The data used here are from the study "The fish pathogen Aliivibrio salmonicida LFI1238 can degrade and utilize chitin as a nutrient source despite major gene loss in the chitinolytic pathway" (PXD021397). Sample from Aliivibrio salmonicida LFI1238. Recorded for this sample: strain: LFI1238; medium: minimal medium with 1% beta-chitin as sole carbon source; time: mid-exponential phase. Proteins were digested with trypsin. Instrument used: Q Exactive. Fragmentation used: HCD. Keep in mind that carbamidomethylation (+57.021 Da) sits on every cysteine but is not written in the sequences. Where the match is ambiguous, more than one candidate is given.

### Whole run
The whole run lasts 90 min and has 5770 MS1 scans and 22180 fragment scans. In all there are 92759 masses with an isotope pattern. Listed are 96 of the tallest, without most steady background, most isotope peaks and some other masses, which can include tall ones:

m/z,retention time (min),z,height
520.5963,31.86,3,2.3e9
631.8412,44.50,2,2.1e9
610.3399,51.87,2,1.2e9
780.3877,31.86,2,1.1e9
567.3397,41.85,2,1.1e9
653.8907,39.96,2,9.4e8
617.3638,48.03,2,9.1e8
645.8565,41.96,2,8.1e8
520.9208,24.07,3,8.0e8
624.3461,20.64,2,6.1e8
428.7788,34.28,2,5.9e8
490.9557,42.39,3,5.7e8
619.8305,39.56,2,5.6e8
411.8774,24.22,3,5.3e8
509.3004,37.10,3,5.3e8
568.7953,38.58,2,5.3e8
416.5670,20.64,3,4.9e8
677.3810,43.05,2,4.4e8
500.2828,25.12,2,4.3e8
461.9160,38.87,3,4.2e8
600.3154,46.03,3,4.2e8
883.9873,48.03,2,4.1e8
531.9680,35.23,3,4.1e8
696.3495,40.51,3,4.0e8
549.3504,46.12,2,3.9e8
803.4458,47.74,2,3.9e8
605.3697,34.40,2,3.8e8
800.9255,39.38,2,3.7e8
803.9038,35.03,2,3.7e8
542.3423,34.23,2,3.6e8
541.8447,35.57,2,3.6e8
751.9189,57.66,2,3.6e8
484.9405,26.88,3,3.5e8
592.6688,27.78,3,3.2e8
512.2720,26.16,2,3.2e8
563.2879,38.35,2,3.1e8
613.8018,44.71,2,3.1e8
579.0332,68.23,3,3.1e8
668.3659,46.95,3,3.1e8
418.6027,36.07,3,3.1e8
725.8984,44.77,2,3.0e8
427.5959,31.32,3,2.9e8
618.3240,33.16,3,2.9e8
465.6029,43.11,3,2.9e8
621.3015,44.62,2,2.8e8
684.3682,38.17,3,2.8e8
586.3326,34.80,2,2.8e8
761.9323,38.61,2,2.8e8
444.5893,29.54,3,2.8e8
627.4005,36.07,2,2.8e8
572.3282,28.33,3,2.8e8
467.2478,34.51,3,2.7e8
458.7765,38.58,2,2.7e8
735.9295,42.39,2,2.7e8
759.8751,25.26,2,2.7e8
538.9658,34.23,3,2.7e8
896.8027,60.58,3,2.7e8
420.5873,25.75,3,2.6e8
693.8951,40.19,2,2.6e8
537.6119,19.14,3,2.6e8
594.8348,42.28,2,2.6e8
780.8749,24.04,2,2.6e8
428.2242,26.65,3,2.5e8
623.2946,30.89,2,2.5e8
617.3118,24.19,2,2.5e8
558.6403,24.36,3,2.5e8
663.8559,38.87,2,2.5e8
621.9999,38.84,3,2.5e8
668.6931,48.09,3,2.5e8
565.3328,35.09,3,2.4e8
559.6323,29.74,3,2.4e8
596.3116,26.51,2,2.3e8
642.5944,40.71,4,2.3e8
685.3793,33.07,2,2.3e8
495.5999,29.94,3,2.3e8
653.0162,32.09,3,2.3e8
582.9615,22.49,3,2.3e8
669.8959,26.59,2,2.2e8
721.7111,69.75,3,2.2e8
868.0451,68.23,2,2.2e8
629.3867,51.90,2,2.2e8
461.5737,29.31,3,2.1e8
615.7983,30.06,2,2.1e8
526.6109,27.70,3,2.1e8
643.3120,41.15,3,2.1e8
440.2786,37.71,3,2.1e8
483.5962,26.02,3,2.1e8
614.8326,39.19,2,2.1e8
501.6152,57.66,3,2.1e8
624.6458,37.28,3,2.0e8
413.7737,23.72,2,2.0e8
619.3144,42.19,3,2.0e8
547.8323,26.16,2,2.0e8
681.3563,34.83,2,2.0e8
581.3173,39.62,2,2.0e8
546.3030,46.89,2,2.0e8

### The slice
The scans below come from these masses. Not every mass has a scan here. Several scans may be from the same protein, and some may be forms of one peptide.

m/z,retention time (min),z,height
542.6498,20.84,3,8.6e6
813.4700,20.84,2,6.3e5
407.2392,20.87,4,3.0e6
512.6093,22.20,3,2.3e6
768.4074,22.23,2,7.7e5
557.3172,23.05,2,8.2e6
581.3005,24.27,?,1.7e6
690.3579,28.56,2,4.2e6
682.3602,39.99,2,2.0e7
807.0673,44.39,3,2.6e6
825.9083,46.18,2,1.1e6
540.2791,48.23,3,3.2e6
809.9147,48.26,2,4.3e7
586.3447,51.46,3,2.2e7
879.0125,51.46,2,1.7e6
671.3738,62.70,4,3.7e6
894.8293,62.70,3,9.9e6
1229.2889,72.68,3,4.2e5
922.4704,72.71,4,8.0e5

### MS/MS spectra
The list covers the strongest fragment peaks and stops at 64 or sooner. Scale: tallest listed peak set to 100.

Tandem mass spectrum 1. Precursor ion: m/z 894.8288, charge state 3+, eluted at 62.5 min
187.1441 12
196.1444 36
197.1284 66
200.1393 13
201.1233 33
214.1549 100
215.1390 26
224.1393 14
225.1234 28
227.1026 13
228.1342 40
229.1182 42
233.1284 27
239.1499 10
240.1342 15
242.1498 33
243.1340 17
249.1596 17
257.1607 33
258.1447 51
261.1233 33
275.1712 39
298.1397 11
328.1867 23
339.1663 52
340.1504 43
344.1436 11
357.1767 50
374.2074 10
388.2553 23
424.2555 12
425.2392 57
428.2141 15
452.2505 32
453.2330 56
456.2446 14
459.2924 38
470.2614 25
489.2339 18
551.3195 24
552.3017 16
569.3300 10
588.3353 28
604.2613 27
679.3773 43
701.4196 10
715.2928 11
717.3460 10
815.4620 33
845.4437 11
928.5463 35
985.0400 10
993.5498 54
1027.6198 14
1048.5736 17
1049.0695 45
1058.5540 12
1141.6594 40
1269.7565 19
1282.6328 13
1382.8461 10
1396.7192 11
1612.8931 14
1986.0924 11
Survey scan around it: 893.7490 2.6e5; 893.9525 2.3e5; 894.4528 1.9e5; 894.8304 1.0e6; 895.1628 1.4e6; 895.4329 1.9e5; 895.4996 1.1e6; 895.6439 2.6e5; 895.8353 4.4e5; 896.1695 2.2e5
Peptide call: QIDLVQPYIDDLKNVINIEAIQK, 0.99
Peaks accounted for: 214.1549 a2+, 453.2330 b4-NH3+, 993.5498 y17++, 339.1663 b3-H2O+, 258.1447 y2-NH3+, 357.1767 b3+, 1049.0695 y18-NH3++, 679.3773 b6-H2O+, 340.1504 b3-NH3+, 229.1182 int. ID, 228.1342 int. VQ, 1141.6594 y10+, 275.1712 y2+, 459.2924 y4+, 928.5463 y8+, 257.1607 y2-H2O+, 815.4620 y7+, 201.1233 int. ID-CO, 242.1498 b2+, 261.1233 int. PY, 452.2505 b4-H2O+, 588.3353 y5+, 225.1234 b2-NH3+, 233.1284 int. PY-CO, 604.2613 int. PYIDD, 215.1390 int. IE-CO, 470.2614 b4+, 551.3195 b5-H2O+, 328.1867 int. DLV, 388.2553 y3+, 1269.7565 y11+, 489.2339 int. PYID, 243.1340 int. IE, 1048.5736 y18-H2O++, 552.3017 b5-NH3+, 428.2141 int. NIEA, 224.1393 b2-H2O+, 1612.8931 y14+, 1027.6198 y9+, 456.2446 int. DLVQ, 1282.6328 b11-H2O+, 200.1393 int. VQ-CO, 1986.0924 y17+, 344.1436 int. IDD, 701.4196 y6+, 1382.8461 y12+, 374.2074 int. PYI, 717.3460 int. PYIDDL, 985.0400 y17-NH3++, 569.3300 b5+

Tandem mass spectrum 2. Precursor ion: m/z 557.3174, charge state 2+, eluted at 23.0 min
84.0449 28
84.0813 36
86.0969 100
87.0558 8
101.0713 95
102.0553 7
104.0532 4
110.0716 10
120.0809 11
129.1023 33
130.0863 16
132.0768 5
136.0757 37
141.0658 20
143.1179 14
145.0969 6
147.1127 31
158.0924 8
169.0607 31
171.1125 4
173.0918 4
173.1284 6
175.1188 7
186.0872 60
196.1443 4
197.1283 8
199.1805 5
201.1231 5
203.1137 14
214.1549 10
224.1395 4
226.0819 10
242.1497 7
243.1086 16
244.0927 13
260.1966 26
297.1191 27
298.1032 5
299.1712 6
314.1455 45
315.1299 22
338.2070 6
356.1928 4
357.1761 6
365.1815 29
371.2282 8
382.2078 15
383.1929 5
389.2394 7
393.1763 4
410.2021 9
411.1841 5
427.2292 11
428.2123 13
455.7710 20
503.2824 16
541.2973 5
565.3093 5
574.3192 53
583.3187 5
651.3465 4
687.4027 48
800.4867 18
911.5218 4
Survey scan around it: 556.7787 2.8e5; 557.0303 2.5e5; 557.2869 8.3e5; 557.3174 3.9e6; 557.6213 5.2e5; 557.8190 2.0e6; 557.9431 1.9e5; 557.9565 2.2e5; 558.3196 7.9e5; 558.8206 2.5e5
Peptide call: ANQLIANELK, 0.99
Peaks accounted for: 86.0969 imm. L/I, 101.0713 imm. Q, 186.0872 b2+, 574.3192 y5+, 687.4027 y6+, 314.1455 b3+, 84.0813 imm. K-NH3, 129.1023 y1-H2O+, 169.0607 b2-NH3+, 147.1127 y1+, 84.0449 imm. E-H2O, 297.1191 b3-NH3+, 260.1966 y2+, 315.1299 int. ANE, 455.7710 y8-H2O++, 800.4867 y7+, 503.2824 y4+, 243.1086 int. NQ, 130.0863 y1-NH3+, 428.2123 int. IANE, 244.0927 int. NE, 427.2292 b4+, 226.0819 int. NE-H2O, 214.1549 int. QL-CO, 410.2021 b4-NH3+, 87.0558 imm. N, 158.0924 a2+, 371.2282 y3-H2O+, 102.0553 imm. E, 242.1497 int. QL, 389.2394 y3+, 299.1712 int. IAN, 357.1761 int. NEL, 356.1928 int. NQL, 911.5218 y8-NH3+

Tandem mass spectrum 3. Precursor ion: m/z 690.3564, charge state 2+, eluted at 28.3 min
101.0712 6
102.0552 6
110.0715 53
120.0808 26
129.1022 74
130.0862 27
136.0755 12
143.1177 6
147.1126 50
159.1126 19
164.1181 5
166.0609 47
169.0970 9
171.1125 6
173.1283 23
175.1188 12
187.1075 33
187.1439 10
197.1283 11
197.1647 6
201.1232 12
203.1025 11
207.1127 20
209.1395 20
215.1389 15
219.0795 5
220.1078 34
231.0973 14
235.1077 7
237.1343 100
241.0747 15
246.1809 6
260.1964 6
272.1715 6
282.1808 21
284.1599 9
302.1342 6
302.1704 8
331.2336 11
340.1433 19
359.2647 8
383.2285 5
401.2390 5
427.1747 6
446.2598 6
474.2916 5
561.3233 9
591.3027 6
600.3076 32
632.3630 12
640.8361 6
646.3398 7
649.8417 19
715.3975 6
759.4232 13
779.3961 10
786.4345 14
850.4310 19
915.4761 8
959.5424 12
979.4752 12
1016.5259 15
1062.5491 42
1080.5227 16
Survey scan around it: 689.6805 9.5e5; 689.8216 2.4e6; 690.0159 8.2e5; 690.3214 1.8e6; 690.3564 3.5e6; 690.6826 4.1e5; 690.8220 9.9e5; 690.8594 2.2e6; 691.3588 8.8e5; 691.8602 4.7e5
Peptide call: VSITEAM[+15.9949]ASDLVK, 0.99
Peaks accounted for: 129.1022 y1-H2O+, 147.1126 y1+, 187.1075 b2+, 130.0862 y1-NH3+, 282.1808 b3-H2O+, 159.1126 a2+, 850.4310 y8+, 1080.5227 y10+, 1016.5259 y10-CH4SO+, 786.4345 y8-CH4SO+, 632.3630 y6+, 979.4752 y9+, 779.3961 y7+, 561.3233 y5+, 284.1599 int. SIT-H2O, 169.0970 b2-H2O+, 915.4761 y9-CH4SO+, 302.1704 int. SIT, 359.2647 y3+, 302.1342 int. TEA, 715.3975 y7-CH4SO+, 102.0552 imm. E, 246.1809 y2+, 383.2285 b4-H2O+, 401.2390 b4+, 474.2916 y4+

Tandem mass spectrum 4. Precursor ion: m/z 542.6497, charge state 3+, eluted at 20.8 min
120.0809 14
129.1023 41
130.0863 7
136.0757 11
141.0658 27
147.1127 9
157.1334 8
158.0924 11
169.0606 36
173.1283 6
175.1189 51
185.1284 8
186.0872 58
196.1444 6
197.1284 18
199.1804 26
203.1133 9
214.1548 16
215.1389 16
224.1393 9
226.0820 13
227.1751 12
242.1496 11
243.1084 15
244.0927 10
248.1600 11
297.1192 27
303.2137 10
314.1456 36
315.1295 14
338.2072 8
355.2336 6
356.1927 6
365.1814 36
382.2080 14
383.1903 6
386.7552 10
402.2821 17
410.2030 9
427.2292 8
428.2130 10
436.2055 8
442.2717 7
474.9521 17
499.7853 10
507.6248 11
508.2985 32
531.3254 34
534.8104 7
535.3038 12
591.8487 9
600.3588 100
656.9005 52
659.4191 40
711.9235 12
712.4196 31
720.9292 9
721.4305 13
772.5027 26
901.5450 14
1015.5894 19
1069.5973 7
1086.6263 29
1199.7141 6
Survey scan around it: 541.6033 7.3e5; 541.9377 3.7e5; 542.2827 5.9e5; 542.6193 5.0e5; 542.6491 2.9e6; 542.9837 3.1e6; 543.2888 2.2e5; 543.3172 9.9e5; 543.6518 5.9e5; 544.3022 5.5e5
Compared with scan 2, the neutral mass is about 512.31 Da heavier. Shared peaks include that scan's b2+, b3+ and b4+. Moved by the same mass: scan 2's y1+ to 659.4191 (y5+ here), y2+ to 772.5027 (y6+ here), y3+ to 901.5450 (y7+ here), y4+ to 1015.5894 (y8+ here), y5+ to 1086.6263 (y9+ here).
Peptide call: ANQLIANELKEVKR, 0.99
Peaks accounted for: 600.3588 y10++, 186.0872 b2+, 656.9005 y11++, 175.1189 y1+, 659.4191 y5+, 314.1456 b3+, 169.0606 b2-NH3+, 531.3254 y4+, 508.2985 y8++, 712.4196 y12-NH3++, 1086.6263 y9+, 297.1192 b3-NH3+, 772.5027 y6+, 199.1804 int. LI-CO, 1015.5894 y8+, 402.2821 y3+, 214.1548 int. QL-CO, 243.1084 int. NQ, 315.1295 int. ANE, 901.5450 y7+, 226.0820 int. NE-H2O, 721.4305 y12++ iso1, 227.1751 int. LI, 711.9235 y12-H2O++, 535.3038 y9-NH3++, 242.1496 int. QL, 158.0924 a2+, 244.0927 int. NE, 303.2137 y2+, 428.2130 int. IANE, 386.7552 y6++, 499.7853 y8-NH3++, 410.2030 b4-NH3+, 591.8487 y10-NH3++, 720.9292 y12++, 157.1334 int. IA-CO, 185.1284 int. IA, 427.2292 b4+, 1069.5973 y9-NH3+, 442.2717 y7-H2O++, 534.8104 y9-H2O++, 1199.7141 y10+, 356.1927 int. NQL, 355.2336 int. QLI

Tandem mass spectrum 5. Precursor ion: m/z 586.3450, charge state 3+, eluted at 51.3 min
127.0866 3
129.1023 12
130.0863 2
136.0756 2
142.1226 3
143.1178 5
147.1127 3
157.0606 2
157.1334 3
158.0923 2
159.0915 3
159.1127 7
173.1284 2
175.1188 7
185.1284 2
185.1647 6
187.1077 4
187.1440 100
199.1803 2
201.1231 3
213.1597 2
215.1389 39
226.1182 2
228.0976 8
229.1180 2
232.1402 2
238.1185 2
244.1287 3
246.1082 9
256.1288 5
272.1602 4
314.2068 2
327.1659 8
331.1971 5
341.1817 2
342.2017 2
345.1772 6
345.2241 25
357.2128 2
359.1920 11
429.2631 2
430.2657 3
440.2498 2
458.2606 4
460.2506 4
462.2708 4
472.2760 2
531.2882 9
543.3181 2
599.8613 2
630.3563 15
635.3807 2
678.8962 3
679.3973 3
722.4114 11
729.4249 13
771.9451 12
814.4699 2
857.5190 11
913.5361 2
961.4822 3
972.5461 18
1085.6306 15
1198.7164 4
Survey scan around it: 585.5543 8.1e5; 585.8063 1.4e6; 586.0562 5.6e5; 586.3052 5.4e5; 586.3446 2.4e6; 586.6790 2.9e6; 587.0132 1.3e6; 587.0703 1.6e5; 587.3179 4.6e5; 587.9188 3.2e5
Peptide call: TLVSSAIIDKVVADLGR, 0.99
Peaks accounted for: 187.1440 a2+, 215.1389 b2+, 345.2241 y3+, 972.5461 y9+, 1085.6306 y10+, 630.3563 y6+, 729.4249 y7+, 771.9451 y15++, 722.4114 y14++, 857.5190 y8+, 359.1920 int. SSAI, 531.2882 y5+, 246.1082 int. SSA, 228.0976 int. SSA-H2O, 175.1188 y1+, 159.1127 int. VS-CO, 185.1647 int. LV-CO, 345.1772 int. VSSA, 272.1602 int. SAI, 187.1077 int. VS, 1198.7164 y11+, 460.2506 y4+, 679.3973 y13++ iso1, 678.8962 y13++, 201.1231 int. ID-CO, 244.1287 int. DK, 157.1334 int. AI-CO, 599.8613 y11++, 543.3181 y10++, 185.1284 int. AI, 314.2068 b3+, 232.1402 y2+, 429.2631 y8++, 213.1597 int. LV, 357.2128 int. IDK, 635.3807 y12++, 342.2017 int. IID, 229.1180 int. ID, 158.0923 y1-NH3+

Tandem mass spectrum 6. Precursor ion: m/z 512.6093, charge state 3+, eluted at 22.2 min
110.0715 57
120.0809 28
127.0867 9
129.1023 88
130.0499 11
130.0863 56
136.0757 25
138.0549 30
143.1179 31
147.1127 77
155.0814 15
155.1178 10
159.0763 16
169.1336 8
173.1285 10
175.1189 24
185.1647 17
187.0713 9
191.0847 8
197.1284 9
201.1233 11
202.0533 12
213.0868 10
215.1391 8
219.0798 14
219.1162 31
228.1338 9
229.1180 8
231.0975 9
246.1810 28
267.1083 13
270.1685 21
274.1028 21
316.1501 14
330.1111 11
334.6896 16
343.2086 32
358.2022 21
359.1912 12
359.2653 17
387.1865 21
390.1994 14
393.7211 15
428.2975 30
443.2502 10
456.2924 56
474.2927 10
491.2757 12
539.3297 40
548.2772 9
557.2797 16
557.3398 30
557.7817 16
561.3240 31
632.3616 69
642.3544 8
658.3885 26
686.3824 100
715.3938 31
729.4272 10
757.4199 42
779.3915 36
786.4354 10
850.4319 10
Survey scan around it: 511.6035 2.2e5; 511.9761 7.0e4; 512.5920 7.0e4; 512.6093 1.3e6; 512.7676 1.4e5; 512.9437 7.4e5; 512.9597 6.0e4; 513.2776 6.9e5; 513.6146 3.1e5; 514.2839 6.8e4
Relative to scan 3, the neutral mass is about 156.11 Da heavier. Shared peaks include scan 3's y1+, y2+, y3+, y4+, y5+, y6+, y7+ and y8+. Shifted by that mass: scan 3's b2+ to 343.2086 (b3+ here), b4+ to 557.3398 (b5+ here).
Peptide call: RVSITEAM[+15.9949]ASDLVK, 0.99
Peaks accounted for: 686.3824 b6+, 129.1023 y1-H2O+, 147.1127 y1+, 632.3616 y6+, 130.0863 y1-NH3+, 456.2924 b4+, 757.4199 b7+, 539.3297 b5-H2O+, 779.3915 y7+, 343.2086 b3+, 561.3240 y5+, 715.3938 y7-CH4SO+, 557.3398 b5+, 428.2975 a4+, 246.1810 y2+, 120.0809 b2-NH3++, 658.3885 a6+, 270.1685 b5-H2O++, 274.1028 int. ASD, 358.2022 y7-CH4SO++, 387.1865 int. ASDL, 359.2653 y3+, 159.0763 int. AS, 334.6896 b6-H2O++, 316.1501 int. SDL, 219.0798 int. AM[+15.9949], 390.1994 y7++, 491.2757 p-CH4SO+++, 201.1233 int. SI, 729.4272 a7+, 850.4319 y8+, 173.1285 int. SI-CO, 786.4354 y8-CH4SO+, 474.2927 y4+, 213.0868 int. TE-H2O, 231.0975 int. TE, 197.1284 int. IT-H2O, 229.1180 int. DL, 215.1391 int. IT, 191.0847 int. AM[+15.9949]-CO

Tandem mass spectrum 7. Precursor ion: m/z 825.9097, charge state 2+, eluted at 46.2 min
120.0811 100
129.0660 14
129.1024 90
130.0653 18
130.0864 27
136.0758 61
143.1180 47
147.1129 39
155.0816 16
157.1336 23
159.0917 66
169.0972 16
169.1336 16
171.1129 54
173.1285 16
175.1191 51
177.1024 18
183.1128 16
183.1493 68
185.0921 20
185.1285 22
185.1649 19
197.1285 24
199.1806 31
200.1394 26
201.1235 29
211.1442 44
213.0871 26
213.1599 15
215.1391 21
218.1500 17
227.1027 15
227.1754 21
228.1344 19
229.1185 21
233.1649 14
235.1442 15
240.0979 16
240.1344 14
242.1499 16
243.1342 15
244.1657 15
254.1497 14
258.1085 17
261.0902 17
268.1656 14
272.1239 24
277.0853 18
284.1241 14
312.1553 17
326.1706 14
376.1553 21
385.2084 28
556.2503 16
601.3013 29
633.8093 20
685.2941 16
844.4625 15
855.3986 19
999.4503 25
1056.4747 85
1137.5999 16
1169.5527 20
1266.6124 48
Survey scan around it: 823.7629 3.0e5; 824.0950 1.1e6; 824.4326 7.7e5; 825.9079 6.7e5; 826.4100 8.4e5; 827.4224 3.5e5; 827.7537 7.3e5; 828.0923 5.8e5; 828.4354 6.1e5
Peptide call: LGVDPLGGSGIEYW[+31.9898]R, 0.90
Peaks accounted for: 1056.4747 y9+, 159.0917 imm. W, 136.0758 imm. Y, 171.1129 b2+, 175.1191 y1+, 1266.6124 y11+, 143.1180 a2+, 385.2084 b4+, 999.4503 y8+, 272.1239 int. GVD, 633.8093 y11++, 1169.5527 y10+, 228.1344 int. LGG, 855.3986 y6+, 312.1553 int. VDP, 685.2941 y4+, 556.2503 y3+, 268.1656 int. PLG, 326.1706 int. DPL

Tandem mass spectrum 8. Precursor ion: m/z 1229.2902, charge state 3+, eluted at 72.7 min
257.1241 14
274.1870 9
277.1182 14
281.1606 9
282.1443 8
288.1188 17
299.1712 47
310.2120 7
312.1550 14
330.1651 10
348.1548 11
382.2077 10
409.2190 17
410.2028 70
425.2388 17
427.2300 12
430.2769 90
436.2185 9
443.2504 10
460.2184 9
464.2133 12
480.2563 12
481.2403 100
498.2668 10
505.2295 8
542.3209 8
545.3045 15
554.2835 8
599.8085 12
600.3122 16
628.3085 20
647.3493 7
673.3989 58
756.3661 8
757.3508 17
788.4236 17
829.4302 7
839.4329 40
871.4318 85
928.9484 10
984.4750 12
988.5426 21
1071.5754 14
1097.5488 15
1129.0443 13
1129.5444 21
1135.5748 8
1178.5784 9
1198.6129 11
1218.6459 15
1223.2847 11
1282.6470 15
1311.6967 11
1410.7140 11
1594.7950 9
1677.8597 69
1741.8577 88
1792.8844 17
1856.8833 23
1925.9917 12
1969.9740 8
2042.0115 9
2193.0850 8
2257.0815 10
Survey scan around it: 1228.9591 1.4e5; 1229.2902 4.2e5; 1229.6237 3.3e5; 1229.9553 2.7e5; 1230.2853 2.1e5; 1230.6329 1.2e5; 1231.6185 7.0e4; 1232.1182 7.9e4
Peptide call: QIGQAFELDLTLVSEAIDPSFQFM[+15.9949]SLDKDGVVR via the M+1 peak, 0.99
Peaks accounted for: 481.2403 b5-NH3+, 430.2769 y4+, 1741.8577 y15+, 871.4318 y15++, 410.2028 b4-NH3+, 1677.8597 y15-CH4SO+, 673.3989 y6+, 299.1712 b3+, 839.4329 y15-CH4SO++, 1856.8833 y16+, 988.5426 y9+, 1129.5444 y20++ iso1, 628.3085 b6-NH3+, 788.4236 y7+, 1792.8844 y16-CH4SO+, 757.3508 b7-NH3+, 288.1188 int. SEA, 409.2190 b4-H2O+, 1218.6459 y11-CH4SO+, 545.3045 y5+, 1282.6470 y11+, 312.1550 int. DLT-H2O, 1071.5754 y10-CH4SO+, 257.1241 int. GQA, 277.1182 int. FE, 1129.0443 y20++, 480.2563 b5-H2O+, 1925.9917 b18-H2O+, 984.4750 b9-H2O+, 427.2300 b4+, 1410.7140 y12+, 1198.6129 b11-H2O+, 1223.2847 p-NH3+++, 348.1548 int. AFE, 1311.6967 b12-H2O+, 330.1651 int. DLT, 2257.0815 y20+, 928.9484 y16++, 443.2504 int. LDLT, 498.2668 b5+, 1178.5784 y21++, 460.2184 int. PSFQ, 274.1870 y2+, 281.1606 b3-H2O+, 505.2295 int. FELD, 282.1443 b3-NH3+, 756.3661 b7-H2O+, 1969.9740 y17+, 1135.5748 y10+, 2193.0850 y20-CH4SO+

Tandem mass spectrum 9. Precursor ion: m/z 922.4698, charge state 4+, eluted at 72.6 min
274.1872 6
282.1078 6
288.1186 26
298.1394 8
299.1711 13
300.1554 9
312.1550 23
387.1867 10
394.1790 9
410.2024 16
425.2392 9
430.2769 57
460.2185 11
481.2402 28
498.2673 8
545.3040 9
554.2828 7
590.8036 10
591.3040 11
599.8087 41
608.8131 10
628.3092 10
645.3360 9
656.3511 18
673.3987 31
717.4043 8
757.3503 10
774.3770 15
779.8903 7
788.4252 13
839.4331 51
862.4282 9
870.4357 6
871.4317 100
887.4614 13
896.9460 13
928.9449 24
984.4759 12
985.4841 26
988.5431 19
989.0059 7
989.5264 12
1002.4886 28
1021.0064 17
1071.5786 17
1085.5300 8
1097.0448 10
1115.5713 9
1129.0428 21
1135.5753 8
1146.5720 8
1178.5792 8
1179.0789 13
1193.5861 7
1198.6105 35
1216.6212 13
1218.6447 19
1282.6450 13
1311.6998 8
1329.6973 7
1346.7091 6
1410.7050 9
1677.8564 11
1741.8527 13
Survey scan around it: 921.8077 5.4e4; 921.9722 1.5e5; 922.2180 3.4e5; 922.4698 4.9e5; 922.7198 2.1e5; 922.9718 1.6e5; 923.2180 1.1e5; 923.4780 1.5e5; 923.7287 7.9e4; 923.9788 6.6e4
Peptide call: QIGQAFELDLTLVSEAIDPSFQFM[+15.9949]SLDKDGVVR via the M+2 peak, 0.99
Peaks accounted for: 871.4317 y15++, 430.2769 y4+, 839.4331 y15-CH4SO++, 1198.6105 b11-H2O+, 673.3987 y6+, 481.2402 b5-NH3+, 1002.4886 b9+, 985.4841 y17++, 288.1186 int. SEA, 928.9449 y16++, 1129.0428 y20++, 1218.6447 y11-CH4SO+, 988.5431 y9+, 1021.0064 y18++, 1071.5786 y10-CH4SO+, 410.2024 b4-NH3+, 774.3770 b7+, 896.9460 y16-CH4SO++, 299.1711 b3+, 1179.0789 y21++ iso1, 887.4614 b8+, 788.4252 y7+, 1741.8527 y15+, 1282.6450 y11+, 1216.6212 b11+, 984.4759 b9-H2O+, 1677.8564 y15-CH4SO+, 460.2185 int. PSFQ, 757.3503 b7-NH3+, 387.1867 int. VSEA, 628.3092 b6-NH3+, 1097.0448 y20-CH4SO++, 1115.5713 b10+, 1410.7050 y12+, 645.3360 b6+, 545.3040 y5+, 862.4282 y15-H2O++, 300.1554 int. AID, 1146.5720 y21-CH4SO++, 1085.5300 y19++, 498.2673 b5+, 1311.6998 b12-H2O+, 1178.5792 y21++, 1135.5753 y10+, 989.0059 y18-CH4SO++, 1329.6973 b12+, 1346.7091 y12-CH4SO+, 870.4357 b8-NH3+, 274.1872 y2+

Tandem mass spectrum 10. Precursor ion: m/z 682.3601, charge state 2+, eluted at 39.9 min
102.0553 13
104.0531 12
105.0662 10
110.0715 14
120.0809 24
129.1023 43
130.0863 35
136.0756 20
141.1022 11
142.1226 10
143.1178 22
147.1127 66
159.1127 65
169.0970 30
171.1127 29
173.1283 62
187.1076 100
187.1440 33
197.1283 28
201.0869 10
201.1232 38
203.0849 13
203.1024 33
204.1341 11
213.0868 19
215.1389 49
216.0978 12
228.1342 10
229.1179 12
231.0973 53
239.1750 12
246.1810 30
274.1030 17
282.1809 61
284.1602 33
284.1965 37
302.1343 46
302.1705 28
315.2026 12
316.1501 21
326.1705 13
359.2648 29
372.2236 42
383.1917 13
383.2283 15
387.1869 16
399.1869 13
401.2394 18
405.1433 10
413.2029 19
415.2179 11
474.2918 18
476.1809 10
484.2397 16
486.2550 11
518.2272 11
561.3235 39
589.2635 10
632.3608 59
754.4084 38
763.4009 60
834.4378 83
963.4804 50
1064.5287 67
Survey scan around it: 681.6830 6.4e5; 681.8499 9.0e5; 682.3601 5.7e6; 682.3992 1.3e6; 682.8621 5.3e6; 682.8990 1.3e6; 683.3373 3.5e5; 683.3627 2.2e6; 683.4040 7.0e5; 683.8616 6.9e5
Compared with scan 3, the neutral mass is about 15.99 Da lighter. Recurring here: scan 3's b2+, b4+, y1+, y2+, y3+, y4+, y5+ and y6+. Moved by the same mass: scan 3's y7+ to 763.4009, y8+ to 834.4378, y9+ to 963.4804, y10+ to 1064.5287.
Peptide call: VSITEAMASDLVK, 0.99
Peaks accounted for: 187.1076 b2+, 834.4378 y8+, 1064.5287 y10+, 147.1127 y1+, 159.1127 a2+, 173.1283 int. SI-CO, 282.1809 b3-H2O+, 763.4009 y7+, 632.3608 y6+, 231.0973 int. TE, 963.4804 y9+, 215.1389 int. IT, 302.1343 int. TEA, 129.1023 y1-H2O+, 561.3235 y5+, 201.1232 int. SI, 130.0863 y1-NH3+, 187.1440 int. IT-CO, 284.1602 int. SIT-H2O, 203.1024 int. TE-CO, 246.1810 y2+, 169.0970 b2-H2O+, 359.2648 y3+, 197.1283 int. IT-H2O, 302.1705 int. SIT, 316.1501 int. SDL, 213.0868 int. TE-H2O, 401.2394 b4+, 474.2918 y4+, 274.1030 int. ASD, 387.1869 int. ASDL, 383.2283 b4-H2O+, 203.0849 int. AM, 102.0553 imm. E, 104.0531 imm. M, 229.1179 int. DL, 415.2179 int. ITEA, 405.1433 int. MASD, 201.0869 int. EA

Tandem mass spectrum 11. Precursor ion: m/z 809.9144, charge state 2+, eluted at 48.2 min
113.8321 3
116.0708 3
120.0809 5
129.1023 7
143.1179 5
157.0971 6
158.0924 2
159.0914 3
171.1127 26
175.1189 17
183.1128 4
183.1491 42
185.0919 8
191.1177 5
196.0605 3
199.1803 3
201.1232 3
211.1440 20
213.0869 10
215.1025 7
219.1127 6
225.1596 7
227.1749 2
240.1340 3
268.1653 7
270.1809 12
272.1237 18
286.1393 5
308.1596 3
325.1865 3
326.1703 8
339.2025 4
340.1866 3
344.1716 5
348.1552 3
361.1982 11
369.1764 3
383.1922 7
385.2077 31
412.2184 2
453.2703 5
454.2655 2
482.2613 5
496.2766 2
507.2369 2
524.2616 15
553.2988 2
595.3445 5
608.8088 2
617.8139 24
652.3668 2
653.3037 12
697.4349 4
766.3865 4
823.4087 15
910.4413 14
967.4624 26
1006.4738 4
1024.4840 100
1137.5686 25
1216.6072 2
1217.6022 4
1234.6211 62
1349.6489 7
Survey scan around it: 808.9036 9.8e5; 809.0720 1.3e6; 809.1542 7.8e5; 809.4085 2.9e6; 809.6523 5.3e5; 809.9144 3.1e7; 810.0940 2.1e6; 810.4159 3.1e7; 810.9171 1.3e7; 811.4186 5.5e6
Relative to scan 7, this peptide measures about 31.99 Da lighter. Shared peaks include scan 7's b2+, b4+ and y1+. Shifted by that mass: scan 7's y3+ to 524.2616, y4+ to 653.3037, y6+ to 823.4087, y8+ to 967.4624, y9+ to 1024.4840.
Peptide call: LGVDPLGGSGIEYWR, 0.99
Peaks accounted for: 1024.4840 y9+, 1234.6211 y11+, 183.1491 int. PL-CO, 385.2077 b4+, 967.4624 y8+, 171.1127 b2+, 1137.5686 y10+, 617.8139 y11++, 211.1440 int. PL, 272.1237 int. GVD, 175.1189 y1+, 524.2616 y3+, 823.4087 y6+, 910.4413 y7+, 653.3037 y4+, 270.1809 b3+, 361.1982 y2+, 213.0869 int. DP, 326.1703 int. DPL, 185.0919 int. DP-CO, 1349.6489 y12+, 268.1653 int. PLG, 215.1025 int. VD, 383.1922 int. DPLG, 129.1023 int. GV-CO, 157.0971 int. GV, 482.2613 b5+, 595.3445 b6+, 143.1179 a2+, 344.1716 y2-NH3+, 1006.4738 y9-H2O+, 766.3865 y5+, 1217.6022 y11-NH3+, 369.1764 int. GVDP, 159.0914 imm. W, 325.1865 int. PLGG, 454.2655 a5+, 1216.6072 y11-H2O+, 158.0924 y1-NH3+, 608.8088 y11-H2O++, 652.3668 b7+, 412.2184 int. PLGGS, 507.2369 y3-NH3+

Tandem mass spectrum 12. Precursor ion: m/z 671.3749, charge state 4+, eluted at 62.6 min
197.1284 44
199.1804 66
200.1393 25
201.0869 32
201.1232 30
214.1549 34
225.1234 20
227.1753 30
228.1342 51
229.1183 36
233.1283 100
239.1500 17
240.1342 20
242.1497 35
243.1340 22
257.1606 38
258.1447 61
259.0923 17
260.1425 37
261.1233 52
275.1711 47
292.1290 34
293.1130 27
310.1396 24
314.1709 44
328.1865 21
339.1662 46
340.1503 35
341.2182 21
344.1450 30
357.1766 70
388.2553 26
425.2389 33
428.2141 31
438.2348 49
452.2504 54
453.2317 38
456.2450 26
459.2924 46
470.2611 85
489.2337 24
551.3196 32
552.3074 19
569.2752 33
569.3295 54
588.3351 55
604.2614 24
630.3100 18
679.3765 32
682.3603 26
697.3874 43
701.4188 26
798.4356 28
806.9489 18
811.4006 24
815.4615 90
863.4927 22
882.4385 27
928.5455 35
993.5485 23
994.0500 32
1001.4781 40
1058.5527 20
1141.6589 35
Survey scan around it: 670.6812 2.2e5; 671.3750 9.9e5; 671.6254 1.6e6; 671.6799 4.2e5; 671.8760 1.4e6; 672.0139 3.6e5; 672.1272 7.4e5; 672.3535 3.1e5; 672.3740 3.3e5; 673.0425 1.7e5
Same neutral mass as scan 1, in a different charge state and at about the same time. The peaks in common include scan 1's y3+, y4+, y5+, y6+, y7+, y8+, y10+ and y17++.
Peptide call: QIDLVQPYIDDLKNVINIEAIQK, 0.99
Peaks accounted for: 233.1283 int. PY-CO, 815.4615 y7+, 470.2611 b4+, 357.1766 b3+, 258.1447 y2-NH3+, 588.3351 y5+, 569.3295 b5+, 452.2504 b4-H2O+, 261.1233 int. PY, 228.1342 int. VQ, 275.1711 y2+, 339.1662 b3-H2O+, 459.2924 y4+, 314.1709 int. IEA, 697.3874 b6+, 257.1606 y2-H2O+, 453.2317 b4-NH3+, 229.1183 int. ID, 242.1497 b2+, 340.1503 b3-NH3+, 1141.6589 y10+, 928.5455 y8+, 214.1549 a2+, 679.3765 b6-H2O+, 551.3196 b5-H2O+, 201.0869 int. EA, 994.0500 y17++ iso1, 428.2141 int. NIEA, 344.1450 int. IDD, 201.1232 int. ID-CO, 798.4356 y7-NH3+, 388.2553 y3+, 701.4188 y6+, 456.2450 int. DLVQ, 200.1393 int. VQ-CO, 604.2614 int. PYIDD, 489.2337 int. PYID, 993.5485 y17++, 243.1340 int. IE, 863.4927 y15++, 341.2182 int. LVQ, 328.1865 int. DLV, 225.1234 b2-NH3+, 552.3074 b5-NH3+, 806.9489 y14++

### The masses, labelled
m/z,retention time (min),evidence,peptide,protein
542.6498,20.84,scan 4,ANQLIANELKEVKR,pgm
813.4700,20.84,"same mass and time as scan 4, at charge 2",ANQLIANELKEVKR,pgm
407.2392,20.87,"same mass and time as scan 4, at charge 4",ANQLIANELKEVKR,pgm
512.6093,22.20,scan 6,RVSITEAM[+15.9949]ASDLVK,pgm
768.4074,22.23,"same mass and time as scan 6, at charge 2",RVSITEAM[+15.9949]ASDLVK,pgm
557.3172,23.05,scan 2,ANQLIANELK,pgm
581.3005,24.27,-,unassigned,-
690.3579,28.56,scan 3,VSITEAM[+15.9949]ASDLVK,pgm
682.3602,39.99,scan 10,VSITEAMASDLVK,pgm
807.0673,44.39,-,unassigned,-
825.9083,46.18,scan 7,LGVDPLGGSGIEYW[+31.9898]R,pgm
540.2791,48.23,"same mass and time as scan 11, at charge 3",LGVDPLGGSGIEYWR,pgm
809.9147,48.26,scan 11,LGVDPLGGSGIEYWR,pgm
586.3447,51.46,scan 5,TLVSSAIIDKVVADLGR,pgm
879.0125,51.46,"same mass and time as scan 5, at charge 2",TLVSSAIIDKVVADLGR,pgm
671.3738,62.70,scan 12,QIDLVQPYIDDLKNVINIEAIQK,pgm
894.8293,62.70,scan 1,QIDLVQPYIDDLKNVINIEAIQK,pgm
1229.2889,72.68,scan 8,QIGQAFELDLTLVSEAIDPSFQFM[+15.9949]SLDKDGVVR via the M+1 peak,pgm
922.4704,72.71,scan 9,QIGQAFELDLTLVSEAIDPSFQFM[+15.9949]SLDKDGVVR via the M+2 peak,pgm

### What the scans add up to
- Scans 1, 2, 3, 4, 5, 6, 7, 8, 9, 10, 11 and 12: 8 peptides of Phosphoglucomutase (pgm, B6EHM4). These scans cover residues 177-226, 231-278 and 348-364 of its 548 residues.